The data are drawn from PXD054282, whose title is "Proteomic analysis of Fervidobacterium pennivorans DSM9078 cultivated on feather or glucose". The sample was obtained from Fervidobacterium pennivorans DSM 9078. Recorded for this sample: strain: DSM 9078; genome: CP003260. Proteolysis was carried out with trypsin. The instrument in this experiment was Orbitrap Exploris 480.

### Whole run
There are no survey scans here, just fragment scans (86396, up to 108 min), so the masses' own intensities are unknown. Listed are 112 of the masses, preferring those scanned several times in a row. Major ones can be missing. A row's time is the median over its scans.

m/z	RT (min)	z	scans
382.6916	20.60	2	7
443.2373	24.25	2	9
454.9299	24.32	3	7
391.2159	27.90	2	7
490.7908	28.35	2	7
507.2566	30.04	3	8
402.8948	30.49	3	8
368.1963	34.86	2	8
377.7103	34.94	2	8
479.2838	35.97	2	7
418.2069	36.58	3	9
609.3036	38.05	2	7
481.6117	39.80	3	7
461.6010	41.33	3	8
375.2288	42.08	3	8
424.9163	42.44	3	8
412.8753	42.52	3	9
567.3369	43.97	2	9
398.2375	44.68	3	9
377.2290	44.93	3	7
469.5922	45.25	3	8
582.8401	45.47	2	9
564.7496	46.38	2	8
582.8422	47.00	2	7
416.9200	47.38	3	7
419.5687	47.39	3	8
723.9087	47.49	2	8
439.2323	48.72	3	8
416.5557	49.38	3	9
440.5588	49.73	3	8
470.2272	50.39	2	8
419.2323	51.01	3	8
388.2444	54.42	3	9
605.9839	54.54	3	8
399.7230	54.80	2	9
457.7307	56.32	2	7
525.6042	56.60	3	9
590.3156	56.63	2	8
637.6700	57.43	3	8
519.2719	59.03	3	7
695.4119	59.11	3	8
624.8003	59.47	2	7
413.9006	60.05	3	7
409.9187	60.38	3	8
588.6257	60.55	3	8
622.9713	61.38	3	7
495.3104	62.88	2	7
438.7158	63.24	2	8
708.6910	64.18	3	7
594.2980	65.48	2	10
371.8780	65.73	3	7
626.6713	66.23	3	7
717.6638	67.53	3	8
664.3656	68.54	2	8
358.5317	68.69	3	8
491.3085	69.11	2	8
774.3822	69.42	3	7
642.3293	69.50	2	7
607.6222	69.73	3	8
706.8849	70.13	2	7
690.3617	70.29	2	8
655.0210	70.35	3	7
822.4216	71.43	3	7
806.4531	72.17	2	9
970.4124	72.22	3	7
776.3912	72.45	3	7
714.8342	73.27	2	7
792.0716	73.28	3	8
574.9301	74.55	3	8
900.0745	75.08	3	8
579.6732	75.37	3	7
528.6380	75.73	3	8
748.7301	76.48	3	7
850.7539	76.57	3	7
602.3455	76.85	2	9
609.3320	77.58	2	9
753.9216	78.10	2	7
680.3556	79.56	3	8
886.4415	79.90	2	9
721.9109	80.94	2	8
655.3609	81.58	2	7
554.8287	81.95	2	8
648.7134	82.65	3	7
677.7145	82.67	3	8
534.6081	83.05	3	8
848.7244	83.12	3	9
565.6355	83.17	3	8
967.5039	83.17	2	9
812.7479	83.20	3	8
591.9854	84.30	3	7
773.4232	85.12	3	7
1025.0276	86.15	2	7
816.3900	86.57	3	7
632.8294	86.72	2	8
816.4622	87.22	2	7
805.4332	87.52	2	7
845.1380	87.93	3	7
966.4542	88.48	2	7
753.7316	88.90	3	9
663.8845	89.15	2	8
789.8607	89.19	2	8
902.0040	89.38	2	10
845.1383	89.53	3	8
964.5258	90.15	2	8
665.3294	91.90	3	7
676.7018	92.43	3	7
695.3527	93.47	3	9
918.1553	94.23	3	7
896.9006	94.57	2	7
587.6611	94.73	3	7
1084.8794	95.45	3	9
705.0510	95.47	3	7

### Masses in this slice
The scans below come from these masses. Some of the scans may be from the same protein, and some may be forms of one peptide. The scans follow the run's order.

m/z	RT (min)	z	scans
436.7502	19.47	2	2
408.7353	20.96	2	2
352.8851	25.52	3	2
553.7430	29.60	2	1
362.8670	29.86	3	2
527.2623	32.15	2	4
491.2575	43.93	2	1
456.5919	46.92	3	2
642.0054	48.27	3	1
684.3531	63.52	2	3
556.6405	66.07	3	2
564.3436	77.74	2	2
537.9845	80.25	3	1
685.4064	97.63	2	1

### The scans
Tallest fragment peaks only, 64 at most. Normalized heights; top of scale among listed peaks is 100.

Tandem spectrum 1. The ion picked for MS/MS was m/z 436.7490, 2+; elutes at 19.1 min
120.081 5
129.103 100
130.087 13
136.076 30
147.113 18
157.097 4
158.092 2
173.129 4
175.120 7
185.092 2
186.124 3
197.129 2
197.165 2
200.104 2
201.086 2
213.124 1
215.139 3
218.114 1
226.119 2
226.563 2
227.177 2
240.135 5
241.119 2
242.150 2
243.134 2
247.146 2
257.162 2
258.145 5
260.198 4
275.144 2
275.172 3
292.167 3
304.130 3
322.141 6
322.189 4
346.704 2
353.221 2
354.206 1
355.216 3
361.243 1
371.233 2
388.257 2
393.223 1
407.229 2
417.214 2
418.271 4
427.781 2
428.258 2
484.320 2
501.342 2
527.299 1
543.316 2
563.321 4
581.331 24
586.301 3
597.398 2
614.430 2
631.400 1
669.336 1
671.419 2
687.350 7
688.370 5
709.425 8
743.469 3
Peaks accounted for:
| m/z | ion |
|---|---|
| 147.11 | y1 +K |
| 260.20 | y2 +I |
| 361.24 | y3 +T |
| 418.27 | y4 +G |
| 581.33 | y5 +Y |
| 709.43 | y6 +K |
| 355.22 | y6^2 |
| 292.17 | b2 +YK |
| 129.10 | y1-H2O |
| 130.09 | y1-NH3 |
| 563.32 | y5-H2O |
| 346.70 | y6-NH3^2 |
| 304.13 | internal YGT-H2O |
| 322.14 | internal YGT |
| 136.08 | imm(Y) |
Possible peptides:
  YKYGTIK, probability 99%

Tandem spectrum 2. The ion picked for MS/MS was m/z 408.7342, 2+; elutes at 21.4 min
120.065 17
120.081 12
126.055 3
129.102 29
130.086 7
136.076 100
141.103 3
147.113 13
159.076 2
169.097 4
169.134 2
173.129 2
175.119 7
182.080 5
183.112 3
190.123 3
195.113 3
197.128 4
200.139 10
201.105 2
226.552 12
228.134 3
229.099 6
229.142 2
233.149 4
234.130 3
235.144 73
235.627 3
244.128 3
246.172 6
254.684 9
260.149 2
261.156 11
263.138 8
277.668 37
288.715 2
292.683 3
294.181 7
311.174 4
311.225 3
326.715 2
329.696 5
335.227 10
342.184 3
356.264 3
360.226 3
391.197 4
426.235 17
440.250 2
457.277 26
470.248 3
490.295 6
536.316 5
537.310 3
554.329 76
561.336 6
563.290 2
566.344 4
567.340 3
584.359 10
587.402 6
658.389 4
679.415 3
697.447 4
Peaks accounted for:
| m/z | ion |
|---|---|
| 147.11 | y1 +K |
| 261.16 | y2 +N |
| 360.23 | y3 +V |
| 457.28 | y4 +P |
| 229.14 | y4^2 |
| 554.33 | y5 +P |
| 277.67 | y5^2 |
| 263.14 | b2 +YV |
| 129.10 | y1-H2O |
| 130.09 | y1-NH3 |
| 244.13 | y2-NH3 |
| 440.25 | y4-NH3 |
| 342.18 | b3-H2O |
| 235.14 | a2 |
| 169.13 | internal VP-CO |
| 195.11 | internal PP |
| 197.13 | internal VP |
| 294.18 | internal VPP |
| 136.08 | imm(Y) |
Possible peptides:
  YVPPVNK, probability 99%

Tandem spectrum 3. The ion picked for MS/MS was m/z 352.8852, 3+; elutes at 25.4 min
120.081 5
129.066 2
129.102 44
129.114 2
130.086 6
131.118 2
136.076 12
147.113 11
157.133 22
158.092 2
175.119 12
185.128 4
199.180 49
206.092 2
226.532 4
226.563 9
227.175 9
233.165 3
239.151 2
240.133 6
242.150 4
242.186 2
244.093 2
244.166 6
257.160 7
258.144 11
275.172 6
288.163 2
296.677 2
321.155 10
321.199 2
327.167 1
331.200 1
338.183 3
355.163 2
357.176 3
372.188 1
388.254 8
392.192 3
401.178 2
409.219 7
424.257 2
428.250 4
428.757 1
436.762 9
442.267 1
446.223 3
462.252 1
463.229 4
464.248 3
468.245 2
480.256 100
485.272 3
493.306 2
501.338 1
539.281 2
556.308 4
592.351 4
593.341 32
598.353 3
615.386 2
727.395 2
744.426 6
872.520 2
Peaks accounted for:
| m/z | ion |
|---|---|
| 147.11 | y1 +K |
| 275.17 | y2 +Q |
| 388.25 | y3 +L |
| 501.34 | y4 +L |
| 615.39 | y5 +N |
| 744.43 | y6 +E |
| 872.52 | y7 +K |
| 436.76 | y7^2 |
| 493.31 | y8^2 +I |
| 185.13 | b2 +AI |
| 442.27 | b4 +KE |
| 556.31 | b5 +N |
| 129.10 | y1-H2O |
| 130.09 | y1-NH3 |
| 257.16 | y2-H2O |
| 258.14 | y2-NH3 |
| 598.35 | y5-NH3 |
| 727.40 | y6-NH3 |
| 428.25 | y7-NH3^2 |
| 424.26 | b4-H2O |
| 539.28 | b5-NH3 |
| 157.13 | a2 |
| 357.18 | internal ENL |
| 372.19 | internal KEN |
| 485.27 | internal IKEN |
Possible peptides:
  AIKENLLQK, probability 99%

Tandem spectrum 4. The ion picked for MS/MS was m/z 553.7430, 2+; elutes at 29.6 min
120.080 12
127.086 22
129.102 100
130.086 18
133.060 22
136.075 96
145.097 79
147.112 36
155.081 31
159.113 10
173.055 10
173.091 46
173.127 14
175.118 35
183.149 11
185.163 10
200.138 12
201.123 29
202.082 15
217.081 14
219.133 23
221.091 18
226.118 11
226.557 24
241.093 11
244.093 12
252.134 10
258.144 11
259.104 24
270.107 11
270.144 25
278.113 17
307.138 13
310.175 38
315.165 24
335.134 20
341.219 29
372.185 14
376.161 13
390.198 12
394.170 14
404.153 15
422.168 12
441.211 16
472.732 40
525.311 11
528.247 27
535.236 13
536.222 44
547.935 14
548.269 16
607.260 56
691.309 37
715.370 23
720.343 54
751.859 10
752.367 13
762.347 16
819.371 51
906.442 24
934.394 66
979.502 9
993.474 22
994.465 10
Peaks accounted for:
| m/z | ion |
|---|---|
| 147.11 | y1 +K |
| 310.18 | y2 +Y |
| 441.21 | y3 +M |
| 528.25 | y4 +S |
| 691.31 | y5 +Y |
| 762.35 | y6 +A |
| 819.37 | y7 +G |
| 934.39 | y8 +D |
| 173.09 | b2 +AT |
| 129.10 | y1-H2O |
| 130.09 | y1-NH3 |
| 155.08 | b2-H2O |
| 270.11 | b3-H2O |
| 145.10 | a2 |
| 244.09 | internal DGA |
| 136.08 | imm(Y) |
Possible peptides:
  ATDGAYSMYK, probability 99%

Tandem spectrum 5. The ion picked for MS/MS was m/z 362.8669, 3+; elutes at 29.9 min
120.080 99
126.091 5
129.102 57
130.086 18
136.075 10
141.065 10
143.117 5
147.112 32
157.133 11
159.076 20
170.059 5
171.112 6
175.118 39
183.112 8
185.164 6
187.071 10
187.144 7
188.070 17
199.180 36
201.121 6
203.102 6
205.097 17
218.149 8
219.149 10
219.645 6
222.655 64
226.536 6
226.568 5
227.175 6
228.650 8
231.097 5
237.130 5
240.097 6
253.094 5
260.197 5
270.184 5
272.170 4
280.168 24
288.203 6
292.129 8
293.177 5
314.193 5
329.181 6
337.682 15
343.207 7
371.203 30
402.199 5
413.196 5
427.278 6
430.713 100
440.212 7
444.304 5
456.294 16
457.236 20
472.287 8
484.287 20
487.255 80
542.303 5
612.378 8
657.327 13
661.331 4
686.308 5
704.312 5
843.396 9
Peaks accounted for:
| m/z | ion |
|---|---|
| 175.12 | y1 +R |
| 444.30 | y3 +IR |
| 222.66 | y3^2 |
| 280.17 | y4^2 +D |
| 337.68 | y5^2 +D |
| 402.20 | y6^2 +E |
| 430.71 | y7^2 +G |
| 487.26 | y8^2 +L |
| 227.18 | b2 +IL |
| 314.19 | y2-NH3 |
| 427.28 | y3-NH3 |
| 542.30 | y4-NH3 |
| 657.33 | y5-NH3 |
| 843.40 | y7-NH3 |
| 199.18 | a2 |
| 143.12 | internal LG-CO |
| 159.08 | internal GE-CO |
| 171.11 | internal LG |
| 187.07 | internal GE |
Possible peptides:
  ILGEDDIRR, probability 99%

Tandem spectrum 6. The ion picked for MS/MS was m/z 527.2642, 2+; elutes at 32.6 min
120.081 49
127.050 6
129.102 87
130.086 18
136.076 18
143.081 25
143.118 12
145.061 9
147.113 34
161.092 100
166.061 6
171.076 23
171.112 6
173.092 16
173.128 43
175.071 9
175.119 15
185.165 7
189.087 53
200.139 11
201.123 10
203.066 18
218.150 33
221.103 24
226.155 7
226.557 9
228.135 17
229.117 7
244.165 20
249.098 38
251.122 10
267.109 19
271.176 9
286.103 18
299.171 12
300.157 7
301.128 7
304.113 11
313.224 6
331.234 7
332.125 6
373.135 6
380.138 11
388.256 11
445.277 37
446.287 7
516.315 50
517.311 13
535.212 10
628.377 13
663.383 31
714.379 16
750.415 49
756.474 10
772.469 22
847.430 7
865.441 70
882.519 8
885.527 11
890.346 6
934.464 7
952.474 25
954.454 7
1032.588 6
Peaks accounted for:
| m/z | ion |
|---|---|
| 147.11 | y1 +K |
| 218.15 | y2 +A |
| 331.23 | y3 +I |
| 388.26 | y4 +G |
| 445.28 | y5 +G |
| 516.32 | y6 +A |
| 663.38 | y7 +F |
| 750.42 | y8 +S |
| 865.44 | y9 +D |
| 952.47 | y10 +S |
| 189.09 | b2 +TS |
| 304.11 | b3 +D |
| 129.10 | y1-H2O |
| 130.09 | y1-NH3 |
| 200.14 | y2-H2O |
| 201.12 | y2-NH3 |
| 313.22 | y3-H2O |
| 847.43 | y9-H2O |
| 934.46 | y10-H2O |
| 171.08 | b2-H2O |
| 286.10 | b3-H2O |
| 373.14 | b4-H2O |
| 161.09 | a2 |
| 143.12 | internal GI-CO |
| 171.11 | internal GI |
| 175.07 | internal SD-CO |
| 203.07 | internal SD |
| 228.14 | internal GGI |
| 299.17 | internal AGGI |
| 120.08 | imm(F) |
Possible peptides:
  TSDSFAGGIAK, probability 99%

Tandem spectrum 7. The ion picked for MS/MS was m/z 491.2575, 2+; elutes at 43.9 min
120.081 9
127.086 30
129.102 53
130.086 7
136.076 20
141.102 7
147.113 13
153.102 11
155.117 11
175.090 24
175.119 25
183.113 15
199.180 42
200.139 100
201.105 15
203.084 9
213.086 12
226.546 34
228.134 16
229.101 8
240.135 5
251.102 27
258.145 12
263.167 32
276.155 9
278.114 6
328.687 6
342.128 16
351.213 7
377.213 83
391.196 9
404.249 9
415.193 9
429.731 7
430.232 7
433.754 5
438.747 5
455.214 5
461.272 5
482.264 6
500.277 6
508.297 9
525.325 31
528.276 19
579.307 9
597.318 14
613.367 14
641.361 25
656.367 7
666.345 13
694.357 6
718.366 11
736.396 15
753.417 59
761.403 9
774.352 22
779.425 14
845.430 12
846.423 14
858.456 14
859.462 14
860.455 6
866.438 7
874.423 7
Peaks accounted for:
| m/z | ion |
|---|---|
| 147.11 | y1 +K |
| 276.16 | y2 +E |
| 666.35 | y5 +YNI |
| 779.43 | y6 +I |
| 203.08 | b2 +AM |
| 129.10 | y1-H2O |
| 130.09 | y1-NH3 |
| 258.15 | y2-H2O |
| 175.09 | a2 |
| 136.08 | imm(Y) |
Possible peptides:
  AMIYNIEK, probability 70%
  other, probability 30%

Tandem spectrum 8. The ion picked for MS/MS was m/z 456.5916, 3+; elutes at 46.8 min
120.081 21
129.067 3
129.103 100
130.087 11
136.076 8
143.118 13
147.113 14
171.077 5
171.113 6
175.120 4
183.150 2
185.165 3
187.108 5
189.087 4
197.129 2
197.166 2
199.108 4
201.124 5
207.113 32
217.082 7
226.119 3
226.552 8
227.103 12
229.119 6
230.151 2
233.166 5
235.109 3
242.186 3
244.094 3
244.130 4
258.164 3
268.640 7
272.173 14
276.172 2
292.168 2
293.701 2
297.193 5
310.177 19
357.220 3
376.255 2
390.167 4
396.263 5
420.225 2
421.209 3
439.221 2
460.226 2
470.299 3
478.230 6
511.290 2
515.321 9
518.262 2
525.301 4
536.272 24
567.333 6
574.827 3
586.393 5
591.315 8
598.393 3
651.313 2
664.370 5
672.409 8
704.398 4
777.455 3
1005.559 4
Peaks accounted for:
| m/z | ion |
|---|---|
| 147.11 | y1 +K |
| 310.18 | y2 +Y |
| 439.22 | y3 +E |
| 536.27 | y4 +P |
| 268.64 | y4^2 |
| 664.37 | y5 +K |
| 777.46 | y6 +L |
| 1005.56 | y8 +DL |
| 567.33 | y9^2 +K |
| 235.11 | b2 +SF |
| 478.23 | b4 +KD |
| 591.32 | b5 +L |
| 704.40 | b6 +L |
| 129.10 | y1-H2O |
| 130.09 | y1-NH3 |
| 292.17 | y2-H2O |
| 421.21 | y3-H2O |
| 518.26 | y4-H2O |
| 460.23 | b4-H2O |
| 207.11 | a2 |
| 390.17 | internal PEY |
| 470.30 | internal KDLL |
| 120.08 | imm(F) |
| 136.08 | imm(Y) |
Possible peptides:
  SFKDLLKPEYK, probability 99%

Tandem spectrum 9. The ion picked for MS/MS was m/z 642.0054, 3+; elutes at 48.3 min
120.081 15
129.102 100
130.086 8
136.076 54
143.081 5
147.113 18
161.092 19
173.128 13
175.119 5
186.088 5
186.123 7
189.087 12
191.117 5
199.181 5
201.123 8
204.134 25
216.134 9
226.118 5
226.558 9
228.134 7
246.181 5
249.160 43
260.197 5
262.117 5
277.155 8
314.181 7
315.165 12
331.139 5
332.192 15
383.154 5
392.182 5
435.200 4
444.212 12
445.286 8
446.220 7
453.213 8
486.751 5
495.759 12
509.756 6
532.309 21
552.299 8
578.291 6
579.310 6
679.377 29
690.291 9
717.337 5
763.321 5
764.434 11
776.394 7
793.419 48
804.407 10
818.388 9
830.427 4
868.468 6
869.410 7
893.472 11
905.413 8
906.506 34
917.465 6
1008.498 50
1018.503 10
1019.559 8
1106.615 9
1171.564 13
Peaks accounted for:
| m/z | ion |
|---|---|
| 147.11 | y1 +K |
| 204.13 | y2 +G |
| 332.19 | y3 +Q |
| 532.31 | y5 +SL |
| 679.38 | y6 +F |
| 793.42 | y7 +N |
| 906.51 | y8 +I |
| 1106.62 | y10 +SI |
| 804.41 | y14^2 |
| 868.47 | y15^2 +K |
| 579.31 | y15^3 |
| 189.09 | b2 +TS |
| 446.22 | b4 +KE |
| 690.29 | b6 +ED |
| 818.39 | b7 +K |
| 905.41 | b8 +S |
| 453.21 | b8^2 |
| 1018.50 | b9 +I |
| 509.76 | b9^2 |
| 129.10 | y1-H2O |
| 130.09 | y1-NH3 |
| 186.12 | y2-H2O |
| 314.18 | y3-H2O |
| 315.17 | y3-NH3 |
| 776.39 | y7-NH3 |
| 444.21 | b8-H2O^2 |
| 161.09 | a2 |
| 173.13 | internal SI-CO |
| 186.09 | internal QG |
| 201.12 | internal SI |
| 216.13 | internal SK |
| 228.13 | internal IN |
| 262.12 | internal NF |
| 120.08 | imm(F) |
Possible peptides:
  TSKEEDKSIINFSLQGK, probability 99%
Probable co-eluting peptide: LYDEYQQVVK (2+), giving y2 246.18, b2 277.16, b3 392.18, y6 764.43, y7 893.47, y8 1008.50, y9 1171.56

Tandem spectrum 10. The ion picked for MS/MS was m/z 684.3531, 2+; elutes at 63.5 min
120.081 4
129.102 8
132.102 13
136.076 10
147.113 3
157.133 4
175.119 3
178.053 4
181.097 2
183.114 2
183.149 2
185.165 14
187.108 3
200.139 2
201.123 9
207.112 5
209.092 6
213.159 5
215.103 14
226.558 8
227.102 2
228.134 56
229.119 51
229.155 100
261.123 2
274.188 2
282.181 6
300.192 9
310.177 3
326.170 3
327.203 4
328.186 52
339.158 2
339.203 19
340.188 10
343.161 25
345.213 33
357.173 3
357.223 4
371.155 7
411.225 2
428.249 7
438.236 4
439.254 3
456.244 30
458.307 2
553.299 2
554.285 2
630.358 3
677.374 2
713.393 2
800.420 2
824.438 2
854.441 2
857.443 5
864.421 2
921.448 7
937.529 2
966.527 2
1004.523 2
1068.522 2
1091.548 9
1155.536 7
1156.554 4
Peaks accounted for:
| m/z | ion |
|---|---|
| 175.12 | y1 +R |
| 458.31 | y4 +VLA |
| 630.36 | y6 +GD |
| 864.42 | y8 +SM[+15.9949] |
| 921.45 | y9 +G |
| 1068.52 | y10 +F |
| 1155.54 | y11 +S |
| 213.16 | b2 +VI |
| 300.19 | b3 +S |
| 713.39 | y7-CH4SO |
| 800.42 | y8-CH4SO |
| 857.44 | y9-CH4SO |
| 1091.55 | y11-CH4SO |
| 282.18 | b3-H2O |
| 185.17 | a2 |
| 120.08 | imm(F) |
Possible peptides:
  VISFGSM[+15.9949]GDVLAR, probability 90%

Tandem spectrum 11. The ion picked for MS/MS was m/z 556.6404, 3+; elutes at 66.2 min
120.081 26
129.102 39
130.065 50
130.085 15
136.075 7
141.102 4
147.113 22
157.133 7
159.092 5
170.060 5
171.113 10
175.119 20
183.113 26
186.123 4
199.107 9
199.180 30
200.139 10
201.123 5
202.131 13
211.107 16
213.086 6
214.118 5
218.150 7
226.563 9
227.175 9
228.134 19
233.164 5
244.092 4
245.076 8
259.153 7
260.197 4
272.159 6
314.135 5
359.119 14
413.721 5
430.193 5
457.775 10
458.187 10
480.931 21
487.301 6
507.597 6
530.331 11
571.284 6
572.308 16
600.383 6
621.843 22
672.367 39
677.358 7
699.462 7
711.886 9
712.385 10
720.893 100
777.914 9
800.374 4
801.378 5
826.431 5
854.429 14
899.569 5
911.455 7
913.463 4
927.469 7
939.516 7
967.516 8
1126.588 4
Peaks accounted for:
| m/z | ion |
|---|---|
| 175.12 | y1 +R |
| 530.33 | y4 +EIL |
| 457.78 | y7^2 +RLD |
| 572.31 | y9^2 +ND |
| 621.84 | y10^2 +V |
| 672.37 | y11^2 +T |
| 720.89 | y12^2 +P |
| 480.93 | y12^3 |
| 777.91 | y13^2 +N |
| 228.13 | b2 +LN |
| 1126.59 | y9-NH3 |
| 711.89 | y12-H2O^2 |
| 712.39 | y12-NH3^2 |
| 211.11 | b2-NH3 |
| 200.14 | a2 |
| 430.19 | internal TVND |
Possible peptides:
  LNPTVNDRLDEILR, probability 99%

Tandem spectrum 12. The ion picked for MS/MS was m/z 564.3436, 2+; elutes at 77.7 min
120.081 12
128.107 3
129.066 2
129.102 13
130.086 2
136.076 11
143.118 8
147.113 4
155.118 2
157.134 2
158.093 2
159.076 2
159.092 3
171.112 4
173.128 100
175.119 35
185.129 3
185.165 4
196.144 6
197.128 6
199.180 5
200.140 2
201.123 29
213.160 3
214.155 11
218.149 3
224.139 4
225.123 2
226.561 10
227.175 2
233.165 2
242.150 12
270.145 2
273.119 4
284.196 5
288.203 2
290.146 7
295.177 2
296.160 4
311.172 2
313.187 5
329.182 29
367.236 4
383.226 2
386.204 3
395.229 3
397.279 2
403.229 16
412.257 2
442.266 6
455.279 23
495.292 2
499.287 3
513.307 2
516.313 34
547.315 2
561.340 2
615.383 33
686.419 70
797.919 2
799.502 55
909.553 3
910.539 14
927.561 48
Peaks accounted for:
| m/z | ion |
|---|---|
| 175.12 | y1 +R |
| 290.15 | y2 +D |
| 403.23 | y3 +I |
| 516.31 | y4 +L |
| 615.38 | y5 +V |
| 686.42 | y6 +A |
| 799.50 | y7 +L |
| 927.56 | y8 +Q |
| 201.12 | b2 +SI |
| 329.18 | b3 +Q |
| 442.27 | b4 +L |
| 513.31 | b5 +A |
| 158.09 | y1-NH3 |
| 273.12 | y2-NH3 |
| 386.20 | y3-NH3 |
| 499.29 | y4-NH3 |
| 909.55 | y8-H2O |
| 910.54 | y8-NH3 |
| 455.28 | y8-H2O^2 |
| 311.17 | b3-H2O |
| 495.29 | b5-H2O |
| 173.13 | a2 |
| 143.12 | internal AV-CO |
| 157.13 | internal LA-CO |
| 171.11 | internal AV |
| 185.13 | internal LA |
| 185.17 | internal VL-CO |
| 199.18 | internal LI-CO |
| 213.16 | internal VL |
| 214.16 | internal IQ-CO |
| 227.18 | internal LI |
| 242.15 | internal IQ |
| 284.20 | internal LAV |
| 313.19 | internal QLA |
| 397.28 | internal LAVL |
| 412.26 | internal QLAV |
Possible peptides:
  SIQLAVLIDR, probability 99%

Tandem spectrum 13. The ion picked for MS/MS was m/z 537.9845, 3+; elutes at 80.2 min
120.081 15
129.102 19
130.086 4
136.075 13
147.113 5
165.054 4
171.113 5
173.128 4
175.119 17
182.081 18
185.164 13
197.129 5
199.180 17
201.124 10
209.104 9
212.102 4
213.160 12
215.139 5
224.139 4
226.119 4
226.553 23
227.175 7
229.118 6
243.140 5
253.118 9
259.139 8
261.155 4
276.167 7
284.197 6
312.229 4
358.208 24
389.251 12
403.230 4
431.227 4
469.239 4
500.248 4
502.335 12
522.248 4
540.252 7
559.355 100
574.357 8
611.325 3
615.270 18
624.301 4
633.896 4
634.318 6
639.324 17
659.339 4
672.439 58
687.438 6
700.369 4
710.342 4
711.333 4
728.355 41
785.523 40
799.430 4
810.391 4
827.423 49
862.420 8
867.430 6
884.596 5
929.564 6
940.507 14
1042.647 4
Peaks accounted for:
| m/z | ion |
|---|---|
| 175.12 | y1 +R |
| 276.17 | y2 +T |
| 389.25 | y3 +I |
| 502.34 | y4 +I |
| 559.36 | y5 +G |
| 672.44 | y6 +I |
| 785.52 | y7 +I |
| 884.60 | y8 +V |
| 500.25 | b5 |
| 615.27 | b6 +D |
| 728.36 | b7 +L |
| 827.42 | b8 +V |
| 940.51 | b9 +I |
| 259.14 | y2-NH3 |
| 226.12 | b2-NH3 |
| 710.34 | b7-H2O |
| 711.33 | b7-NH3 |
| 810.39 | b8-NH3 |
| 799.43 | a8 |
| 171.11 | internal IG |
| 185.16 | internal LV-CO |
| 197.13 | internal IT-H2O |
| 199.18 | internal II-CO |
| 201.12 | internal DL-CO |
| 213.16 | internal LV |
| 215.14 | internal IT |
| 227.18 | internal II |
| 229.12 | internal DL |
| 284.20 | internal IIG |
Possible peptides:
  NKGAEDLVIIGIITR, probability 99%

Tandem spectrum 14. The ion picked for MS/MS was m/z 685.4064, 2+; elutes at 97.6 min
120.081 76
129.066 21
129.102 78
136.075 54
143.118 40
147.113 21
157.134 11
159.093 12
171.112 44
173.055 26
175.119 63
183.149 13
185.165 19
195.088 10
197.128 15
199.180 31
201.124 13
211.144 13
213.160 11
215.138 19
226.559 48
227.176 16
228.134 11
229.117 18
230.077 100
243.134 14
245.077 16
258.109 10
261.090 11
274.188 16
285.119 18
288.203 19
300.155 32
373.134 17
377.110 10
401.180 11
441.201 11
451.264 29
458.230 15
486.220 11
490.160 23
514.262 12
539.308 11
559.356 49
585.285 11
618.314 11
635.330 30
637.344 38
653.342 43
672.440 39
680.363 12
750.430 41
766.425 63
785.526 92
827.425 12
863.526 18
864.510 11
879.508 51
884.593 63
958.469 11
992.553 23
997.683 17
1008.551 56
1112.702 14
Against scan 13, the neutral mass is about 242.13 Da lighter. Shared peaks include that scan's y1, y5, y6, y7 and y8. Moved by the same mass: scan 13's b5 to 258.11 (b3 here), b6 to 373.13 (b4 here), b7 to 486.22 (b5 here), b8 to 585.29 (b6 here).
Peaks accounted for:
| m/z | ion |
|---|---|
| 175.12 | y1 +R |
| 559.36 | y5 |
| 672.44 | y6 +I |
| 785.53 | y7 +I |
| 884.59 | y8 +V |
| 997.68 | y9 +L |
| 1112.70 | y10 +D |
| 129.07 | b2 +GA |
| 258.11 | b3 +E |
| 373.13 | b4 +D |
| 486.22 | b5 +L |
| 585.29 | b6 +V |
| 680.36 | b7-H2O |
Possible peptides:
  GAEDLVIIGIITR, probability 99%
Probable co-eluting peptide: DGGM[+15.9949]EIIWYLR (2+), giving b2 173.06, b3 230.08, y2 288.20, b4 377.11, y3 451.26, y4 637.34, y5 750.43, y7 992.55

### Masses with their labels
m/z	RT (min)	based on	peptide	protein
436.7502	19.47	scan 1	YKYGTIK	ABC transporter periplasmic binding protein, thiB subfamily (H9UA31)
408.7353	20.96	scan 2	YVPPVNK	ABC transporter periplasmic binding protein, thiB subfamily (H9UA31)
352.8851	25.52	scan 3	AIKENLLQK	ABC transporter periplasmic binding protein, thiB subfamily (H9UA31)
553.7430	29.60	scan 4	ATDGAYSMYK	ABC transporter periplasmic binding protein, thiB subfamily (H9UA31)
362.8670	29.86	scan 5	ILGEDDIRR	pyrR
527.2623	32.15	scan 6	TSDSFAGGIAK	ABC transporter periplasmic binding protein, thiB subfamily (H9UA31)
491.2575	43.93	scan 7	AMIYNIEK (uncertain)	ABC transporter periplasmic binding protein, thiB subfamily (H9UA31), if the peptide is right
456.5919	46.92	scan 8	SFKDLLKPEYK	ABC transporter periplasmic binding protein, thiB subfamily (H9UA31)
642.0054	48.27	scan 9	TSKEEDKSIINFSLQGK	pyrR
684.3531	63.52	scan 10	VISFGSM[+15.9949]GDVLAR	ABC transporter periplasmic binding protein, thiB subfamily (H9UA31)
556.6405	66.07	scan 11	LNPTVNDRLDEILR	ABC transporter periplasmic binding protein, thiB subfamily (H9UA31)
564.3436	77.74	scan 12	SIQLAVLIDR	pyrR
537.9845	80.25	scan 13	NKGAEDLVIIGIITR	pyrR
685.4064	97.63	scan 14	GAEDLVIIGIITR	pyrR

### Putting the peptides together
- Scans 1, 2, 3, 4, 6, 8, 10 and 11: 8 peptides of ABC transporter periplasmic binding protein, thiB subfamily (Ferpe_0223, H9UA31). These scans cover residues 28-38, 54-66, 90-98, 140-150, 217-231, 296-302 and 306-319 of its 327 residues. Scan 7 may belong here too.
- Scans 5, 9, 12, 13 and 14: 5 peptides of Bifunctional protein PyrR (pyrR, H9UDB8). These scans cover residues 4-12, 25-39, 76-92 and 122-131 of its 178 residues.